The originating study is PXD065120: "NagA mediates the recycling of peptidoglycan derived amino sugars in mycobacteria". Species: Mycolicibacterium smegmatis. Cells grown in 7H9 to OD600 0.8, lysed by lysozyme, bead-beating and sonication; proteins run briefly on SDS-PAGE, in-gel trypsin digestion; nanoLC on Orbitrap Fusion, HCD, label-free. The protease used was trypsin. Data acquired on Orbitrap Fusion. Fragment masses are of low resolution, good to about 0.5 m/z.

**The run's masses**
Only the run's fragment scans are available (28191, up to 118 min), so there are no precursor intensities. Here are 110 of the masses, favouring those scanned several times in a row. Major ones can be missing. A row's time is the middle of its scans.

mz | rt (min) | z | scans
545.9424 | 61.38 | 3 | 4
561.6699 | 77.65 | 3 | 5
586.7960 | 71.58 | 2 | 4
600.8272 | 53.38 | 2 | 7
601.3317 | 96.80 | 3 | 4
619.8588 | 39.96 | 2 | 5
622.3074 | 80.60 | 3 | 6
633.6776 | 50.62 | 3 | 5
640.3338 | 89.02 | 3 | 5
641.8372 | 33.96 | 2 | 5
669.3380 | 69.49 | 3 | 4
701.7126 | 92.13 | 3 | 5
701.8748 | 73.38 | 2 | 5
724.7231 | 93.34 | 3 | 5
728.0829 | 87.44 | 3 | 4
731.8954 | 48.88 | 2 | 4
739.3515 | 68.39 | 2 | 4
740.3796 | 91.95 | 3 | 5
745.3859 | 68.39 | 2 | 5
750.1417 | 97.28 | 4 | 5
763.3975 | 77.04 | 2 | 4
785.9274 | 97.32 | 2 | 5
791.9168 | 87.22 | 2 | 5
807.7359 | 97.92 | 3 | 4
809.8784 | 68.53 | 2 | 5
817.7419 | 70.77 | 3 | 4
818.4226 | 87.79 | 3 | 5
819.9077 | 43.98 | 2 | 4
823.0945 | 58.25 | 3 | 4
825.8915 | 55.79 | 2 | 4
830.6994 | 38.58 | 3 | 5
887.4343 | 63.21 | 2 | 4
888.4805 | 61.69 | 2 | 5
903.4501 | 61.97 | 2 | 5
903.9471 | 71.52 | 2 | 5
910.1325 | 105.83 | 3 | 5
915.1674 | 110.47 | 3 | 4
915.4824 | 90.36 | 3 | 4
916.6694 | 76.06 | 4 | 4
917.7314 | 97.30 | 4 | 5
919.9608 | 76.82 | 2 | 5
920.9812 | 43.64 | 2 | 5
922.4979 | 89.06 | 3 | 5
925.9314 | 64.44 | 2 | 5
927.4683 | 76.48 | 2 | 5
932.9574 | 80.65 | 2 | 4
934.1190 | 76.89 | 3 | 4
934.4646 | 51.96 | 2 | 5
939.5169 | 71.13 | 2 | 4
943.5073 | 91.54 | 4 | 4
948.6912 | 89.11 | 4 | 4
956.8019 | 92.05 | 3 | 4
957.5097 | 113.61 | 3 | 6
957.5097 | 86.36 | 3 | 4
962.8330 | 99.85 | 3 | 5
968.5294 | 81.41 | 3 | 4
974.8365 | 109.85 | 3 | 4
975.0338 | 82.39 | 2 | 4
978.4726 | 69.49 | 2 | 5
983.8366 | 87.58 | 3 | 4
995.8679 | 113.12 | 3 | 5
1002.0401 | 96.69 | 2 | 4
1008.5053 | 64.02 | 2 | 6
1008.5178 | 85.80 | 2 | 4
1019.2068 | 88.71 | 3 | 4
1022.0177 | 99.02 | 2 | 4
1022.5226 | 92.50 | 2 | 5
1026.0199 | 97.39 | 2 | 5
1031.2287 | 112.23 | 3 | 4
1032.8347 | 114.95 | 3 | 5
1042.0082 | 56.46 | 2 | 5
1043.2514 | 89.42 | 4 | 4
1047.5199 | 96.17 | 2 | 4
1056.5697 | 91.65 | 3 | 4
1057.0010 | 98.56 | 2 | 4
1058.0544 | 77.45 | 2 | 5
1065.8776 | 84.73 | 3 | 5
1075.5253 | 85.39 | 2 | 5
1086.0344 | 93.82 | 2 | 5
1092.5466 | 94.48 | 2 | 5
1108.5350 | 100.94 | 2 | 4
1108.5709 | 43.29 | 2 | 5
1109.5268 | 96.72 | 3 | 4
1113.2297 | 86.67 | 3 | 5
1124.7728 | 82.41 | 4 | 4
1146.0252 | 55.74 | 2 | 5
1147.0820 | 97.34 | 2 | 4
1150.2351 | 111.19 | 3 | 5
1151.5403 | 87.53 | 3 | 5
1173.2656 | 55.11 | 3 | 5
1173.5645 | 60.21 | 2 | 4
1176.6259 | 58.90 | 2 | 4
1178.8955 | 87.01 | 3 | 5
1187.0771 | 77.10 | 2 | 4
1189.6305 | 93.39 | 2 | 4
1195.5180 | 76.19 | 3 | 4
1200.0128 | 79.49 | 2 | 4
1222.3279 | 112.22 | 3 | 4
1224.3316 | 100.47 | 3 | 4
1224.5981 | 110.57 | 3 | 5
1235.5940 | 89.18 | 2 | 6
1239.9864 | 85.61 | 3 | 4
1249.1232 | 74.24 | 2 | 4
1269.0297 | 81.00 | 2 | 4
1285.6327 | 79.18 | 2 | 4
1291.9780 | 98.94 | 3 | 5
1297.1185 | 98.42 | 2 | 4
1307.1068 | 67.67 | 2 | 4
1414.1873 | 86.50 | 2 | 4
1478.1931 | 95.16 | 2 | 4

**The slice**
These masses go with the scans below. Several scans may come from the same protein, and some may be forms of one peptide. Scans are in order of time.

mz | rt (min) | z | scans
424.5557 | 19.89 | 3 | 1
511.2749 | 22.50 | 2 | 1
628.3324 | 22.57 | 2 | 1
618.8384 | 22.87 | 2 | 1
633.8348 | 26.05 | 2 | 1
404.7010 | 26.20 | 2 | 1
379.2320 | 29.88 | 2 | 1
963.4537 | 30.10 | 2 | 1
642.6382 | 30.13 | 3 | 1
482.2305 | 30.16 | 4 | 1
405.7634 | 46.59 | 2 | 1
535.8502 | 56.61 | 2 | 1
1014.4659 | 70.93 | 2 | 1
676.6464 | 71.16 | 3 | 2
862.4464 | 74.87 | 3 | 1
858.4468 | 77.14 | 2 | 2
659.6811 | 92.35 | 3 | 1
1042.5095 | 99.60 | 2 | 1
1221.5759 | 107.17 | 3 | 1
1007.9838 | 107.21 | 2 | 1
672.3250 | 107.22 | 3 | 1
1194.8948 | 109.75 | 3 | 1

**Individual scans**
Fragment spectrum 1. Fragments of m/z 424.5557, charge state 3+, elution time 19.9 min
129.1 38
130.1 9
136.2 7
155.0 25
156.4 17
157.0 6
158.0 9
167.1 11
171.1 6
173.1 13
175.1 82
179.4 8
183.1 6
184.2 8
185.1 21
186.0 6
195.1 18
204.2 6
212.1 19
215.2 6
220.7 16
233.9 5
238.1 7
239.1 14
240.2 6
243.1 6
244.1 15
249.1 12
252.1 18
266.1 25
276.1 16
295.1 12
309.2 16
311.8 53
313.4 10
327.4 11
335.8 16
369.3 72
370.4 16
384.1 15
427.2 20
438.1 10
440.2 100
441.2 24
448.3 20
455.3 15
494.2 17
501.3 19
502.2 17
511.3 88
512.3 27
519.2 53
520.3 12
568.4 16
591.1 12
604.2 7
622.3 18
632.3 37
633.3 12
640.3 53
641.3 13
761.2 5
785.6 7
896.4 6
Peptide call: KM[Oxidation]TAALEAAGHR
Chance of being right: 0.99
Source protein: Prolyl oligopeptidase family protein (MSMEG_0899, A0QQW4)
Assigned peaks:
mz,ion
175.1,y1
369.3,y3
185.1,y3++
440.2,y4
220.7,y4++
511.3,y5
640.3,y6
252.1,y7+++
276.1,b2
519.2,b5
632.3,b6
761.2,b7
295.1,y2-NH3
494.2,y5-NH3
622.3,y6-H2O
311.8,y6-H2O++
501.3,b5-H2O
448.3,b4 or y9++
370.4,y3 isotope
441.2,y4 isotope
512.3,y5 isotope
520.3,b5 isotope
633.3,b6 isotope
641.3,y6 isotope

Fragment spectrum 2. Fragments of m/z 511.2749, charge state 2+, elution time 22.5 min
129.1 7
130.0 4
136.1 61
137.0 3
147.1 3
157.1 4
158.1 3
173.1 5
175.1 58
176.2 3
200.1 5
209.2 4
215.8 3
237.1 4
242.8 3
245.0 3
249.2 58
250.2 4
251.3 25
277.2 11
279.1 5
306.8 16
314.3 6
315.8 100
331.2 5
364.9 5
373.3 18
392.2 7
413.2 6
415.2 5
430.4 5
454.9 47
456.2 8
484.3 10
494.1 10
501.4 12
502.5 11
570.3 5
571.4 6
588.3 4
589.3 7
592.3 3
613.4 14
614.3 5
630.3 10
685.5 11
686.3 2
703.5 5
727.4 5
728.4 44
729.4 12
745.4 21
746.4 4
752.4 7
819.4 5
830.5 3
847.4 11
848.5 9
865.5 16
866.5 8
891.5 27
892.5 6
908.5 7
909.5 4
Peptide call: LYDEAVRR
Chance of being right: 0.99
Source protein: Hydrogenase-2, large subunit (hybC, A0QUM7)
Assigned peaks:
mz,ion
175.1,y1
331.2,y2
430.4,y3
501.4,y4
251.3,y4++
630.3,y5
315.8,y5++
745.4,y6
373.3,y6++
908.5,y7
454.9,y7++
277.2,b2
392.2,b3
592.3,b5
847.4,b7
157.1,y1-H2O
314.3,y2-NH3
413.2,y3-NH3
484.3,y4-NH3
613.4,y5-NH3
306.8,y5-H2O++
727.4,y6-H2O
728.4,y6-NH3
891.5,y7-NH3
830.5,b7-NH3
249.2,a2
136.1,immonium Y
614.3,y5-NH3 isotope
729.4,y6-NH3 isotope
746.4,y6 isotope
892.5,y7-NH3 isotope
909.5,y7 isotope

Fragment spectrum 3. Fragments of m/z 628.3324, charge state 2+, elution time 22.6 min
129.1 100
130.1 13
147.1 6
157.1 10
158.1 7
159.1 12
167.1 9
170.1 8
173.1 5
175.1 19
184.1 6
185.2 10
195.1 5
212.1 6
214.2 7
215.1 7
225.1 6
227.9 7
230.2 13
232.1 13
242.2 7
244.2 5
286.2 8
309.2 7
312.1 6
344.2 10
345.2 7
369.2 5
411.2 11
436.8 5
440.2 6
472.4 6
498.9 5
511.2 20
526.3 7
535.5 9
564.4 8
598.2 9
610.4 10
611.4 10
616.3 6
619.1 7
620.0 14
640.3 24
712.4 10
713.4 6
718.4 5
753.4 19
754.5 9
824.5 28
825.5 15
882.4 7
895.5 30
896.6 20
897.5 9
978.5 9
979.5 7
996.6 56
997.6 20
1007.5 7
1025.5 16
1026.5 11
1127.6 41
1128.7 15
Against scan 1, this peptide measures about 16.00 Da lighter. The peaks in common include that scan's y1, y3, y4, y5 and y6. Shifted by that mass: that scan's b6 to 616.3.
Peptide call: KMTAALEAAGHR
Chance of being right: 0.99
Source protein: Prolyl oligopeptidase family protein (MSMEG_0899, A0QQW4)
Assigned peaks:
mz,ion
175.1,y1
312.1,y2
369.2,y3
440.2,y4
511.2,y5
640.3,y6
753.4,y7
824.5,y8
895.5,y9
996.6,y10
498.9,y10++
1127.6,y11
564.4,y11++
616.3,b6
157.1,y1-H2O
978.5,y10-H2O
242.2,b2-H2O
344.2,b3-NH3
232.1,a2
754.5,y7 isotope
825.5,y8 isotope
896.6,y9 isotope
997.6,y10 isotope
1128.7,y11 isotope

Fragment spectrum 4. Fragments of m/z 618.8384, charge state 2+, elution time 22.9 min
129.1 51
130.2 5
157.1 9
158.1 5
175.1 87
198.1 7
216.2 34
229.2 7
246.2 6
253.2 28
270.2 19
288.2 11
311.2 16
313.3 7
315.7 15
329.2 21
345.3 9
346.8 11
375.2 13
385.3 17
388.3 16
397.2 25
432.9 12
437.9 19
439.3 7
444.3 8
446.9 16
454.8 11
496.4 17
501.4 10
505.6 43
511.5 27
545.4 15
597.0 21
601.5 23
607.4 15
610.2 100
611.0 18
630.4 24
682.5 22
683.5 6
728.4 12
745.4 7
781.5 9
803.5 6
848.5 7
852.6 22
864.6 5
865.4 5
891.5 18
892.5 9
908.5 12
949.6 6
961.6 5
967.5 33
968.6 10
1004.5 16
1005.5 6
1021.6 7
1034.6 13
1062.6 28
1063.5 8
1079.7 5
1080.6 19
Against scan 2, the neutral mass is about 215.13 Da heavier. Shared peaks include scan 2's y1, y4, y5, y5++, y6, y7 and y7++. Shifted by that mass: that scan's b3 to 607.4 (b5 here), b7 to 1062.6 (b9 here).
Peptide call: SKLYDEAVRR
Chance of being right: 0.99
Source protein: Hydrogenase-2, large subunit (hybC, A0QUM7)
Assigned peaks:
mz,ion
175.1,y1
501.4,y4
630.4,y5
315.7,y5++
745.4,y6
908.5,y7
454.8,y7++
1021.6,y8
511.5,y8++
216.2,b2
329.2,b3
607.4,b5
1062.6,b9
157.1,y1-H2O
313.3,y2-H2O
728.4,y6-NH3
891.5,y7-NH3
1004.5,y8-NH3
198.1,b2-H2O
311.2,b3-H2O
610.2,precursor-H2O++
892.5,y7-NH3 isotope
1005.5,y8-NH3 isotope
1063.5,b9 isotope

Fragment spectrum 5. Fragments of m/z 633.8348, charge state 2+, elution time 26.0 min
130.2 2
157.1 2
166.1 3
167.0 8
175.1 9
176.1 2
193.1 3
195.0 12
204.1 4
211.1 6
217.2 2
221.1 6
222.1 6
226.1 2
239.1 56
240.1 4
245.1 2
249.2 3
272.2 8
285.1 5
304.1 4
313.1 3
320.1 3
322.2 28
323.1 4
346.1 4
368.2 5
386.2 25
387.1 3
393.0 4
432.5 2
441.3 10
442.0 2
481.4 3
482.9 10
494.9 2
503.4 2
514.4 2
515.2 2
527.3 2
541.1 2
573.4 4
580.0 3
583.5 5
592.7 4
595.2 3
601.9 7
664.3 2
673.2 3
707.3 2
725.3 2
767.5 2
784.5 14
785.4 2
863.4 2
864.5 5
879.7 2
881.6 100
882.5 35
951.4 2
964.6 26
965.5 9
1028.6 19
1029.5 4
Peptide call: THM[Oxidation]PPNATLIR
Chance of being right: 0.99
Source protein: Hydrogenase-2, large subunit (hybC, A0QUM7)
Assigned peaks:
mz,ion
175.1,y1
573.4,y5
784.5,y7
881.6,y8
441.3,y8++
1028.6,y9
583.5,y10++
239.1,b2
386.2,b3
157.1,y1-H2O
767.5,y7-NH3
863.4,y8-H2O
864.5,y8-NH3
221.1,b2-H2O
368.2,b3-H2O
211.1,a2
387.1,b3 isotope
785.4,y7 isotope
882.5,y8 isotope
1029.5,y9 isotope

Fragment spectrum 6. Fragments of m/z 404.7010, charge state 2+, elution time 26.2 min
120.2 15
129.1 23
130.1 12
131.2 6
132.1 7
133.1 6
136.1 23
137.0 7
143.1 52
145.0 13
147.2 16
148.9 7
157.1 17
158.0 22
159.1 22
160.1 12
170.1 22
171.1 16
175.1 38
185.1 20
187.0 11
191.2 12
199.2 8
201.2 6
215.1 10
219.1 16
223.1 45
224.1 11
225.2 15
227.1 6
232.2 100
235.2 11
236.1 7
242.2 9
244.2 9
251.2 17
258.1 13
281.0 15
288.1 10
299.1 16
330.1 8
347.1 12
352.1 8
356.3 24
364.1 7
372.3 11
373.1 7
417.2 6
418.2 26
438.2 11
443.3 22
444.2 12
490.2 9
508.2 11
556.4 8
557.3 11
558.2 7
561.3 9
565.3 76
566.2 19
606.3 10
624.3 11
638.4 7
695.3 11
Peptide call: SGVFADGR
Chance of being right: 0.99
Source protein: Hydrogenase-2, large subunit (hybC, A0QUM7)
Assigned peaks:
mz,ion
175.1,y1
232.2,y2
347.1,y3
418.2,y4
565.3,y5
145.0,b2
244.2,b3
157.1,y1-H2O
215.1,y2-NH3
330.1,y3-NH3
227.1,b3-NH3
120.2,immonium F
566.2,y5 isotope

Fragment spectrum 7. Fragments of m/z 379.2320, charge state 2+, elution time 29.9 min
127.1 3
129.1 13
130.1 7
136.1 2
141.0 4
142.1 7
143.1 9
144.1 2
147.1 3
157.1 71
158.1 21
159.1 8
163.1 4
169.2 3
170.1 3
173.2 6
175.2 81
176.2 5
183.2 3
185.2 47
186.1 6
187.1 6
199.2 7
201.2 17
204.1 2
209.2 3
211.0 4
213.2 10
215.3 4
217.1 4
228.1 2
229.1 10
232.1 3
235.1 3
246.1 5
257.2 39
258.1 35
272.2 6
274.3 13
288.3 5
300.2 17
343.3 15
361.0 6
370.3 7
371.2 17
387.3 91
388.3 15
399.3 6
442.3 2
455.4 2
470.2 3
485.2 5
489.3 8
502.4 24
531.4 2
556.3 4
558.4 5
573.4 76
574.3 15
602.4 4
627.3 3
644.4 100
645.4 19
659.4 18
Peptide call: IAADIVR
Chance of being right: 0.50
Alternative assignments: IAADLVR (prob. 0.50)
Mass alone cannot separate the I and L versions.
Source protein: Prolyl oligopeptidase family protein (MSMEG_0899, A0QQW4)
Assigned peaks (top candidate):
mz,ion
175.2,y1
274.3,y2
387.3,y3
502.4,y4
573.4,y5
644.4,y6
185.2,b2
371.2,b4
257.2,y2-NH3
556.3,y5-NH3
343.3,a4
157.1,a2 or y1-H2O
388.3,y3 isotope
574.3,y5 isotope
645.4,y6 isotope

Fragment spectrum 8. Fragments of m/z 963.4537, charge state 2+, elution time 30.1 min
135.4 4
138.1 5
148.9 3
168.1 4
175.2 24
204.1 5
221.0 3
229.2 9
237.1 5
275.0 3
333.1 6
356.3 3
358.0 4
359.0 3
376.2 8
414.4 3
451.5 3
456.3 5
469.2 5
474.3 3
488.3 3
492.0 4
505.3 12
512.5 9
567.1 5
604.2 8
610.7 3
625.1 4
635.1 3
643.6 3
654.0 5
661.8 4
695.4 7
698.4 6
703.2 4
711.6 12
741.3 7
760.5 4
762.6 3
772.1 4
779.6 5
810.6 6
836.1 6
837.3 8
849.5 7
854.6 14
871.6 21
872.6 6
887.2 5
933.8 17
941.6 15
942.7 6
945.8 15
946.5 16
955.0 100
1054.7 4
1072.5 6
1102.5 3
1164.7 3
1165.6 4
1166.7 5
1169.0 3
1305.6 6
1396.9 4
Peptide call: NNFEVHSEDRWTHVR
Chance of being right: 0.99
Source protein: Probable allantoicase (alc, I7FL39)
Assigned peaks:
mz,ion
175.2,y1
512.5,y4
698.4,y5
854.6,y6
711.6,y11++
849.5,y13++
229.2,b2
376.2,b3
505.3,b4
604.2,b5
741.3,b6
1072.5,b9
1305.6,y10-NH3
488.3,b4-NH3

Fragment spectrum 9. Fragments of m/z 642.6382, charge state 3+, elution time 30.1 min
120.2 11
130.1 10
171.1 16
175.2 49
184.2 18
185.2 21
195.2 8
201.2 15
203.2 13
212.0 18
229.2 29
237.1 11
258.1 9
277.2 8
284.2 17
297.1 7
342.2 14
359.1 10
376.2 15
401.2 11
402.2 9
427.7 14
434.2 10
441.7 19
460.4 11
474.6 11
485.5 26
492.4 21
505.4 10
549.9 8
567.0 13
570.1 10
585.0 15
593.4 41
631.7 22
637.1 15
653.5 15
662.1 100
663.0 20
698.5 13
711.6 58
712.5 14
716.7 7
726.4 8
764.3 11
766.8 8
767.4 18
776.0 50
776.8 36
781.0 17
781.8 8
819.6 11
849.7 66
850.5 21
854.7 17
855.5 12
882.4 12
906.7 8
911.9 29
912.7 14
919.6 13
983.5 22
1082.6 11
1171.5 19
Same neutral mass as scan 8, at another charge and at about the same time. Shared peaks include scan 8's b2, b3, b4, y1, y5, y6, y11++ and y13++.
Peptide call: NNFEVHSEDRWTHVR
Chance of being right: 0.99
Source protein: Probable allantoicase (alc, I7FL39)
Assigned peaks:
mz,ion
175.2,y1
698.5,y5
854.7,y6
485.5,y7++
549.9,y8++
593.4,y9++
662.1,y10++
441.7,y10+++
711.6,y11++
776.0,y12++
849.7,y13++
567.0,y13+++
906.7,y14++
229.2,b2
376.2,b3
505.4,b4
766.8,y12-H2O++
212.0,b2-NH3
359.1,b3-NH3
201.2,a2
120.2,immonium F

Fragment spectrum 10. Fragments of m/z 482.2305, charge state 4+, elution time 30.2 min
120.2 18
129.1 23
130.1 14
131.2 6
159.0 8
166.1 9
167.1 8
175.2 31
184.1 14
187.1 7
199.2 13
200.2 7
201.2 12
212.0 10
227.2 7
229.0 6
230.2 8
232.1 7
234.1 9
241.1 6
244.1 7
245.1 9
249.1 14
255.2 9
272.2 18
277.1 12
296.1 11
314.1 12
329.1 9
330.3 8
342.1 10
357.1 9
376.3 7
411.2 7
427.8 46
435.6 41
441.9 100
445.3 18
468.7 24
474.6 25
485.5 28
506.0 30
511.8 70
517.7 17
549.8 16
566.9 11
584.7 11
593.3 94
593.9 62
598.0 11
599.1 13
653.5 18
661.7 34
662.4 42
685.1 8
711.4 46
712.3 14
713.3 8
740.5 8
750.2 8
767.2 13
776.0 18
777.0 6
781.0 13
The same neutral mass as scan 8, at another charge and at about the same time. The peaks in common include that scan's b2, b3, y1 and y11++.
Peptide call: NNFEVHSEDRWTHVR
Chance of being right: 0.99
Source protein: Probable allantoicase (alc, I7FL39)
Assigned peaks:
mz,ion
175.2,y1
411.2,y3
427.8,y6++
485.5,y7++
549.8,y8++
593.3,y9++
661.7,y10++
441.9,y10+++
711.4,y11++
776.0,y12++
566.9,y13+++
229.0,b2
376.3,b3
212.0,b2-NH3
201.2,a2
120.2,immonium F
159.0,immonium W

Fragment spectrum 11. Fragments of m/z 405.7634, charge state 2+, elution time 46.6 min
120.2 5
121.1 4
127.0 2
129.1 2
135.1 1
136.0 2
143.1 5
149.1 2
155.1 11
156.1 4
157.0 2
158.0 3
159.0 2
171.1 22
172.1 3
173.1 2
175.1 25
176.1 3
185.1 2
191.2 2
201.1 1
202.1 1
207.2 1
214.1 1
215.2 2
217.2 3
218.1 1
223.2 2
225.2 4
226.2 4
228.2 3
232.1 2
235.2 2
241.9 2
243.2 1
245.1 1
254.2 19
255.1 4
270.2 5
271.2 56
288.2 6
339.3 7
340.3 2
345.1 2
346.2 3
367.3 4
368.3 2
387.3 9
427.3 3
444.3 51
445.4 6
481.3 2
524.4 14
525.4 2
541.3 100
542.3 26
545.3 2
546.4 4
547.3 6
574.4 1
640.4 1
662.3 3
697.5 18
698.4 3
Peptide call: LGVPGVIR
Chance of being right: 0.99
Source protein: Probable allantoicase (alc, I7FL39)
Assigned peaks:
mz,ion
175.1,y1
288.2,y2
387.3,y3
444.3,y4
541.3,y5
271.2,y5++
697.5,y7
171.1,b2
367.3,b4
427.3,y4-NH3
524.4,y5-NH3
143.1,a2
339.3,a4
445.4,y4 isotope
525.4,y5-NH3 isotope
542.3,y5 isotope
698.4,y7 isotope

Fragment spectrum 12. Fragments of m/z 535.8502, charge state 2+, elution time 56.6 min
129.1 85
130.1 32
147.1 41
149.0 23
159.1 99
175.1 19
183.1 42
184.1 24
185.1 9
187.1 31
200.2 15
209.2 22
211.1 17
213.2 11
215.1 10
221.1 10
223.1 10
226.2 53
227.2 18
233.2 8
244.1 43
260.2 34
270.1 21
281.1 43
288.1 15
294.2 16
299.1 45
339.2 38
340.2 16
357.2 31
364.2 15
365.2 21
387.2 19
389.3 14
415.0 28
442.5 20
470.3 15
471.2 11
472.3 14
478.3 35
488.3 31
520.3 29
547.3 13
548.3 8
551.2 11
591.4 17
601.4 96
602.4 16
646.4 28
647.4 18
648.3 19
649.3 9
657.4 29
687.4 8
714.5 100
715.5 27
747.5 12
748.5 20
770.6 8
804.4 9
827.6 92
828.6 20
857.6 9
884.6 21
Peptide call: DKLILVTLR
Chance of being right: 0.99
Source protein: Prolyl oligopeptidase family protein (MSMEG_0899, A0QQW4)
Assigned peaks:
mz,ion
175.1,y1
288.1,y2
389.3,y3
488.3,y4
601.4,y5
714.5,y6
827.6,y7
478.3,y8++
244.1,b2
357.2,b3
470.3,b4
226.2,b2-H2O
339.2,b3-H2O
602.4,y5 isotope
715.5,y6 isotope
828.6,y7 isotope

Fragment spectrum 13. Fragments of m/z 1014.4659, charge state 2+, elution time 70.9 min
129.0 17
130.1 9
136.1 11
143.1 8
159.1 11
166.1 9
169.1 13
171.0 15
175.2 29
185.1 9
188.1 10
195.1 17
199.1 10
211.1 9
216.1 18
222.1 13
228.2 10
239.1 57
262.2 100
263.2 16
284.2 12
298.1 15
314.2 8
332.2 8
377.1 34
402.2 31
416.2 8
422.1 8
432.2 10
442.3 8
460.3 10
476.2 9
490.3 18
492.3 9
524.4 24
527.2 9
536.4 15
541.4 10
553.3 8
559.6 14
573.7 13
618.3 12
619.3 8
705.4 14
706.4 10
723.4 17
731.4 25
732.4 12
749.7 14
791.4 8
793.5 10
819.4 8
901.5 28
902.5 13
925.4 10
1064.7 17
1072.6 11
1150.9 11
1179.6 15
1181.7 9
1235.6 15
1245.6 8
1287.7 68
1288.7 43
Peptide call: THYFDEYFSDVAHAGIR
Chance of being right: 0.99
Source protein: Putative S-adenosyl-L-methionine-dependent methyltransferase MSMEG_0093 (MSMEG_0093, A0QNM1)
Assigned peaks:
mz,ion
175.2,y1
416.2,y4
553.3,y5
723.4,y7
925.4,y9
1072.6,y10
1235.6,y11
618.3,y11++
239.1,b2
402.2,b3
705.4,y7-H2O
211.1,a2
136.1,immonium Y

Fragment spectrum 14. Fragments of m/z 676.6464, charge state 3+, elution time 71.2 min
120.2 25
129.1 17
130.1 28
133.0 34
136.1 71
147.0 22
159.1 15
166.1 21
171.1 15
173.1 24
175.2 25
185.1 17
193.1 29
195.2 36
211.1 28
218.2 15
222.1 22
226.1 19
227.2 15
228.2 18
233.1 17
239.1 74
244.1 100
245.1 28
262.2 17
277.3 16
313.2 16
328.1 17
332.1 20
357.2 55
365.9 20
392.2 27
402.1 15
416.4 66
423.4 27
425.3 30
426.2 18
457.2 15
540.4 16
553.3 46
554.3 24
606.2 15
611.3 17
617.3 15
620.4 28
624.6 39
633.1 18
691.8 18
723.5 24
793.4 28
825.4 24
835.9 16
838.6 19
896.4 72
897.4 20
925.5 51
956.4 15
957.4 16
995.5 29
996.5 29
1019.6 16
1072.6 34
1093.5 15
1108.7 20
Same neutral mass as scan 13, at another charge and at about the same time. Shared peaks include scan 13's b2, b3, y1, y4, y5, y7, y9 and y10.
Peptide call: THYFDEYFSDVAHAGIR
Chance of being right: 0.99
Source protein: Putative S-adenosyl-L-methionine-dependent methyltransferase MSMEG_0093 (MSMEG_0093, A0QNM1)
Assigned peaks:
mz,ion
175.2,y1
416.4,y4
553.3,y5
277.3,y5++
624.6,y6
723.5,y7
838.6,y8
925.5,y9
1072.6,y10
239.1,b2
402.1,b3
793.4,b6
956.4,b7
120.2,immonium F
136.1,immonium Y

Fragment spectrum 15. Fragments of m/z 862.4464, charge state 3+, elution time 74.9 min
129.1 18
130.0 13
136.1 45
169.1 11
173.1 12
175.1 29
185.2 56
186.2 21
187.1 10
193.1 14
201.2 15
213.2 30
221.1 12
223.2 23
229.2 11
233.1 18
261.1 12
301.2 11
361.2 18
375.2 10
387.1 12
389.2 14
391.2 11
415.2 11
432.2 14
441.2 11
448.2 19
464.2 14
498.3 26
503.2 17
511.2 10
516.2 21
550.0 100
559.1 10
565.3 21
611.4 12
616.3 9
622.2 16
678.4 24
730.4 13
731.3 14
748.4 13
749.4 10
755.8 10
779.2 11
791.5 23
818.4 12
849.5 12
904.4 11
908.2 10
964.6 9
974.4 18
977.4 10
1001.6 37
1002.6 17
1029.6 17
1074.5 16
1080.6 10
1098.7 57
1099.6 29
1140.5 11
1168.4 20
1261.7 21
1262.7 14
Peptide call: YSPYQNISADGKYPPILITTSTR
Chance of being right: 0.99
Source protein: Prolyl oligopeptidase family protein (MSMEG_0899, A0QQW4)
Assigned peaks:
mz,ion
175.1,y1
464.2,y4
565.3,y5
678.4,y6
791.5,y7
904.4,y8
1001.6,y9
1098.7,y10
550.0,y10++
1261.7,y11
1168.4,y21++
511.2,b4
233.1,b2-H2O
622.2,b5-NH3
223.2,a2
136.1,immonium Y
1002.6,y9 isotope
1099.6,y10 isotope
1262.7,y11 isotope

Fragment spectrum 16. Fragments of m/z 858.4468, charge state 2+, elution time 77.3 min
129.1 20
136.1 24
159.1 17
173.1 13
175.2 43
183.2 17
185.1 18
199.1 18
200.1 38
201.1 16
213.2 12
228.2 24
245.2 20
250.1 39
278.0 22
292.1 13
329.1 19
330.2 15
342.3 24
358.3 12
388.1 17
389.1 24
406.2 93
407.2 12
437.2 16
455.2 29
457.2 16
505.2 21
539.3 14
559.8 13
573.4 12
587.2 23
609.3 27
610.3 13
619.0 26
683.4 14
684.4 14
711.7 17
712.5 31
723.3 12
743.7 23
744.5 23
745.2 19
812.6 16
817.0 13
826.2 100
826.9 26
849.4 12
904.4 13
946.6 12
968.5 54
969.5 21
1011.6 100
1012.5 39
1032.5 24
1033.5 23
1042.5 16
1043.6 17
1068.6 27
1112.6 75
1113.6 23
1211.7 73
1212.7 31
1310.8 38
Peptide call: NYQVVTPTAWNIGPR
Chance of being right: 0.99
Source protein: Hydrogenase-2, large subunit (hybC, A0QUM7)
Assigned peaks:
mz,ion
175.2,y1
329.1,y3
1011.6,y9
1112.6,y10
1211.7,y11
1310.8,y12
278.0,b2
406.2,b3
505.2,b4
539.3,y5-NH3
388.1,b3-H2O
389.1,b3-NH3
587.2,b5-NH3
250.1,a2
946.6,a9
849.4,precursor-H2O++
136.1,immonium Y
159.1,immonium W
407.2,b3 isotope
1012.5,y9 isotope
1113.6,y10 isotope
1212.7,y11 isotope

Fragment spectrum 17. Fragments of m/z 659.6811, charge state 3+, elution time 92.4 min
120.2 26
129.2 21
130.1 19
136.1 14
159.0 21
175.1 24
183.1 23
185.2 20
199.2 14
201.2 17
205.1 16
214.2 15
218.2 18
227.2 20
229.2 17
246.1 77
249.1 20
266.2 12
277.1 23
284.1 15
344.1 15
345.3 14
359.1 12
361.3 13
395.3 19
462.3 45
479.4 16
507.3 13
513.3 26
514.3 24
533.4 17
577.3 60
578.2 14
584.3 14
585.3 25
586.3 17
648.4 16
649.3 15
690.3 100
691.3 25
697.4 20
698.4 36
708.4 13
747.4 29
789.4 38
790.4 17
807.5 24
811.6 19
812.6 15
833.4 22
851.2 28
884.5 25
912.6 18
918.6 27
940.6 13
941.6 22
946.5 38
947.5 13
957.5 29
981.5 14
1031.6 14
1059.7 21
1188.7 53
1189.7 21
Peptide call: FETIRGELLEVLDTDAR
Chance of being right: 0.99
Source protein: Prolyl oligopeptidase family protein (MSMEG_0899, A0QQW4)
Assigned peaks:
mz,ion
175.1,y1
246.1,y2
361.3,y3
462.3,y4
577.3,y5
690.3,y6
789.4,y7
395.3,y7++
1031.6,y9
851.2,y15++
277.1,b2
833.4,b7
946.5,b8
1059.7,b9
1188.7,b10
344.1,y3-NH3
249.1,a2
578.2,y5 isotope
691.3,y6 isotope
790.4,y7 isotope
947.5,b8 isotope
1189.7,b10 isotope

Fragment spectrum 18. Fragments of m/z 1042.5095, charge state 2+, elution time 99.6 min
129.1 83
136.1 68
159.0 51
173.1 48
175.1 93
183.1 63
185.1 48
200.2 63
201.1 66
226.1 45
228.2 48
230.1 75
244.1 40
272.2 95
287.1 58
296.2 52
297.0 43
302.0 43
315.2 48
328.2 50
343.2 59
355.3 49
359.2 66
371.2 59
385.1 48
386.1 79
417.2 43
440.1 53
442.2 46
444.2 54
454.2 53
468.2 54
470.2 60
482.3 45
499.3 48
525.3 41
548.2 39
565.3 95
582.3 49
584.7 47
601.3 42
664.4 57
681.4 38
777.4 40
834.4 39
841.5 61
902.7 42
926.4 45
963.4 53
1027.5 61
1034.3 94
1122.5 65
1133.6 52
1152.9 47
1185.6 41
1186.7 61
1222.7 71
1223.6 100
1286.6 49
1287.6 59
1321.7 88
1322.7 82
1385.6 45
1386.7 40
Peptide call: VTINDGVVTSAWTEAAM[Oxidation]FR
Chance of being right: 0.90
Source protein: Hydrogenase-2, large subunit (hybC, A0QUM7)
Assigned peaks:
mz,ion
175.1,y1
841.5,y7
1027.5,y8
1185.6,y10
1286.6,y11
1385.6,y12
201.1,b2
183.1,b2-H2O
296.2,b3-H2O
525.3,b5-H2O
582.3,b6-H2O
681.4,b7-H2O
173.1,a2
159.0,immonium W
1386.7,y12 isotope

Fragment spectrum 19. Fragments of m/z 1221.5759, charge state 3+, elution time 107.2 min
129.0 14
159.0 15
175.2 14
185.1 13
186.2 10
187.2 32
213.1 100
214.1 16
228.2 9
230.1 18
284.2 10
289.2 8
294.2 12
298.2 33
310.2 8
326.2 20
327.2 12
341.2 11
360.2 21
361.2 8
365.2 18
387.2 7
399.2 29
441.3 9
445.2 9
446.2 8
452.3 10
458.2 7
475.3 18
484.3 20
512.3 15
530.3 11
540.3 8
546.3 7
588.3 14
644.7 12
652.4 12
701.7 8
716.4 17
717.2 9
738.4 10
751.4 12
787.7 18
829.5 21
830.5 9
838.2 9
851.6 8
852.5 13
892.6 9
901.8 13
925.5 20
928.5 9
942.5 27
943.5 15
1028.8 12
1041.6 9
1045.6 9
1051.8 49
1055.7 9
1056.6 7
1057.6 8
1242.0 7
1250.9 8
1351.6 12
Peptide call: DAPDIPPVASTVVVDADHLGDEVFYDSSGFTSPSR
Chance of being right: 0.90
Source protein: Prolyl oligopeptidase family protein (MSMEG_0899, A0QQW4)
Assigned peaks:
mz,ion
175.2,y1
751.4,y7
925.5,y9
1250.9,y23++
187.2,b2
284.2,b3
399.2,b4
512.3,b5
341.2,y3-H2O
530.3,y5-NH3
484.3,a5

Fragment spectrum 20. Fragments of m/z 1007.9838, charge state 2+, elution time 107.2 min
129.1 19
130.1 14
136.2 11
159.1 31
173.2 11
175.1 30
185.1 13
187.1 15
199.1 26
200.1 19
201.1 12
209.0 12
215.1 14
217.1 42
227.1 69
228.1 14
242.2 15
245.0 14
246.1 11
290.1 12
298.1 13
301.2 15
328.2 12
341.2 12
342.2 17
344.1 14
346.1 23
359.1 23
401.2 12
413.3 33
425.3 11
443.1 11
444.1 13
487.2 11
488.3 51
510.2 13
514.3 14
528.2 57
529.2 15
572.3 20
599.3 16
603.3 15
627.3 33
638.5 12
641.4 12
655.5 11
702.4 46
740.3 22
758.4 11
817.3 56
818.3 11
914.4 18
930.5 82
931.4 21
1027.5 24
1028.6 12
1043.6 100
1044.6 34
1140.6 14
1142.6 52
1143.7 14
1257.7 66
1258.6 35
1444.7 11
Peptide call: TDEPEWDVIIDVDELAR
Chance of being right: 0.99
Source protein: Prolyl oligopeptidase family protein (MSMEG_0899, A0QQW4)
Assigned peaks:
mz,ion
175.1,y1
359.1,y3
488.3,y4
603.3,y5
702.4,y6
817.3,y7
930.5,y8
1043.6,y9
1142.6,y10
1257.7,y11
217.1,b2
346.1,b3
443.1,b4
572.3,b5
758.4,b6
341.2,y3-H2O
342.2,y3-NH3
199.1,b2-H2O
328.2,b3-H2O
425.3,b4-H2O
740.3,b6-H2O
159.1,immonium W
818.3,y7 isotope
931.4,y8 isotope
1044.6,y9 isotope
1143.7,y10 isotope
1258.6,y11 isotope

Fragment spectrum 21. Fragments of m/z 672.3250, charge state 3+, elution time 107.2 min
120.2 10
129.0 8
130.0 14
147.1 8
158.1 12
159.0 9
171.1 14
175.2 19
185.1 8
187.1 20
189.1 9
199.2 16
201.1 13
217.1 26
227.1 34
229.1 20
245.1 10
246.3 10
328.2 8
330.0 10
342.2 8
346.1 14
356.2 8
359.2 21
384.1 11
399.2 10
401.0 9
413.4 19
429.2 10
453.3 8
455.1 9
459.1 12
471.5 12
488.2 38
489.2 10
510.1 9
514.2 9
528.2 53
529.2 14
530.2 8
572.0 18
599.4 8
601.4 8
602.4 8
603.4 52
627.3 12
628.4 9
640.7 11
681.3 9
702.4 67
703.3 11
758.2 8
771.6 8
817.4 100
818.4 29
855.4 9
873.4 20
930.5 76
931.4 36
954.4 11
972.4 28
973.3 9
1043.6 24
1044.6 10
The same neutral mass as scan 20, in a different charge state and at about the same time. Shared peaks include scan 20's y1, y3, y4, y5, y6, y7, y8 and y9.
Peptide call: TDEPEWDVIIDVDELAR
Chance of being right: 0.99
Source protein: Prolyl oligopeptidase family protein (MSMEG_0899, A0QQW4)
Assigned peaks:
mz,ion
175.2,y1
359.2,y3
488.2,y4
603.4,y5
702.4,y6
817.4,y7
930.5,y8
1043.6,y9
572.0,y10++
217.1,b2
346.1,b3
758.2,b6
873.4,b7
972.4,b8
158.1,y1-NH3
229.1,y2-NH3
342.2,y3-NH3
328.2,b3-H2O
855.4,b7-H2O
189.1,a2
159.0,immonium W
489.2,y4 isotope
703.3,y6 isotope
818.4,y7 isotope
931.4,y8 isotope
973.3,b8 isotope
1044.6,y9 isotope

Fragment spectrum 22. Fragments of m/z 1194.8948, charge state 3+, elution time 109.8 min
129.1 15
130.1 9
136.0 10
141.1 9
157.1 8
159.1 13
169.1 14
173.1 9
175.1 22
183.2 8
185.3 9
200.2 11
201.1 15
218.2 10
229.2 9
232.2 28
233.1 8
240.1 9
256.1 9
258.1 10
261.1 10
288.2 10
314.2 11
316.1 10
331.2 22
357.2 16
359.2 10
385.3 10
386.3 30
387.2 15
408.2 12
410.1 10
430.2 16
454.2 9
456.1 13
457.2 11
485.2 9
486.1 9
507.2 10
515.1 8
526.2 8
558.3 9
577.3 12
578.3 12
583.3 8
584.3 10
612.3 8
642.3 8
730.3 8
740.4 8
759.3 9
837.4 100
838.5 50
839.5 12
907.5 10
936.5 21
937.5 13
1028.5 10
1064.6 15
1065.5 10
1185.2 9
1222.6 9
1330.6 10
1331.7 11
Peptide call: SAPAFFDADGIEVEQFFATSDDGTQVPYFVVGR
Chance of being right: 0.90
Source protein: Prolyl oligopeptidase family protein (MSMEG_0899, A0QQW4)
Assigned peaks:
mz,ion
175.1,y1
232.2,y2
331.2,y3
430.2,y4
577.3,y5
740.4,y6
837.4,y7
936.5,y8
1064.6,y9
583.3,y10++
1222.6,y11
159.1,b2
256.1,b3
157.1,y1-H2O
314.2,y3-NH3
141.1,b2-H2O
136.0,immonium Y
838.5,y7 isotope
937.5,y8 isotope
1065.5,y9 isotope

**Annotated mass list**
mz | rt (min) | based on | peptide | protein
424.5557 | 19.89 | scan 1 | KM[Oxidation]TAALEAAGHR | Prolyl oligopeptidase family protein (A0QQW4)
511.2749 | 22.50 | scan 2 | LYDEAVRR | hybC
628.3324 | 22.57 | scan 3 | KMTAALEAAGHR | Prolyl oligopeptidase family protein (A0QQW4)
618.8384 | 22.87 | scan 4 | SKLYDEAVRR | hybC
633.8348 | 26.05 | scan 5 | THM[Oxidation]PPNATLIR | hybC
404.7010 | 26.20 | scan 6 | SGVFADGR | hybC
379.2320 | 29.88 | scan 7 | IAADIVR (I or L uncertain) | Prolyl oligopeptidase family protein (A0QQW4)
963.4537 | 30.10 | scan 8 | NNFEVHSEDRWTHVR | alc
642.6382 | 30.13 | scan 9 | NNFEVHSEDRWTHVR | alc
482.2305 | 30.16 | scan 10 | NNFEVHSEDRWTHVR | alc
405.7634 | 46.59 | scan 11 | LGVPGVIR | alc
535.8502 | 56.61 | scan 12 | DKLILVTLR | Prolyl oligopeptidase family protein (A0QQW4)
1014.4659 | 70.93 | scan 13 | THYFDEYFSDVAHAGIR | MSMEG_0093
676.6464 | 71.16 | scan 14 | THYFDEYFSDVAHAGIR | MSMEG_0093
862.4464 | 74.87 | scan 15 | YSPYQNISADGKYPPILITTSTR | Prolyl oligopeptidase family protein (A0QQW4)
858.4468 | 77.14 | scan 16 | NYQVVTPTAWNIGPR | hybC
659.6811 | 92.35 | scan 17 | FETIRGELLEVLDTDAR | Prolyl oligopeptidase family protein (A0QQW4)
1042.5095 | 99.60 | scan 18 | VTINDGVVTSAWTEAAM[Oxidation]FR | hybC
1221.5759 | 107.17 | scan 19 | DAPDIPPVASTVVVDADHLGDEVFYDSSGFTSPSR | Prolyl oligopeptidase family protein (A0QQW4)
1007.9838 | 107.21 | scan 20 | TDEPEWDVIIDVDELAR | Prolyl oligopeptidase family protein (A0QQW4)
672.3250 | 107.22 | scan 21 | TDEPEWDVIIDVDELAR | Prolyl oligopeptidase family protein (A0QQW4)
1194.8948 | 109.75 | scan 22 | SAPAFFDADGIEVEQFFATSDDGTQVPYFVVGR | Prolyl oligopeptidase family protein (A0QQW4)

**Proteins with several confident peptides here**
- Scans 1, 3, 7, 12, 15, 17, 19, 20, 21 and 22: 8 peptides of Prolyl oligopeptidase family protein (MSMEG_0899, A0QQW4). These scans cover residues 40-56, 91-107, 326-334, 352-386, 401-433, 505-511, 586-608 and 619-630 of its 671 residues.
- Scans 2, 4, 5, 6, 16 and 18: 6 peptides of Hydrogenase-2, large subunit (hybC, A0QUM7). These scans cover residues 22-40, 83-93, 125-134, 285-292 and 459-473 of its 535 residues.
- Scans 8, 9, 10 and 11: 2 peptides of Probable allantoicase (alc, I7FL39). These scans cover residues 77-84 and 138-152 of its 320 residues.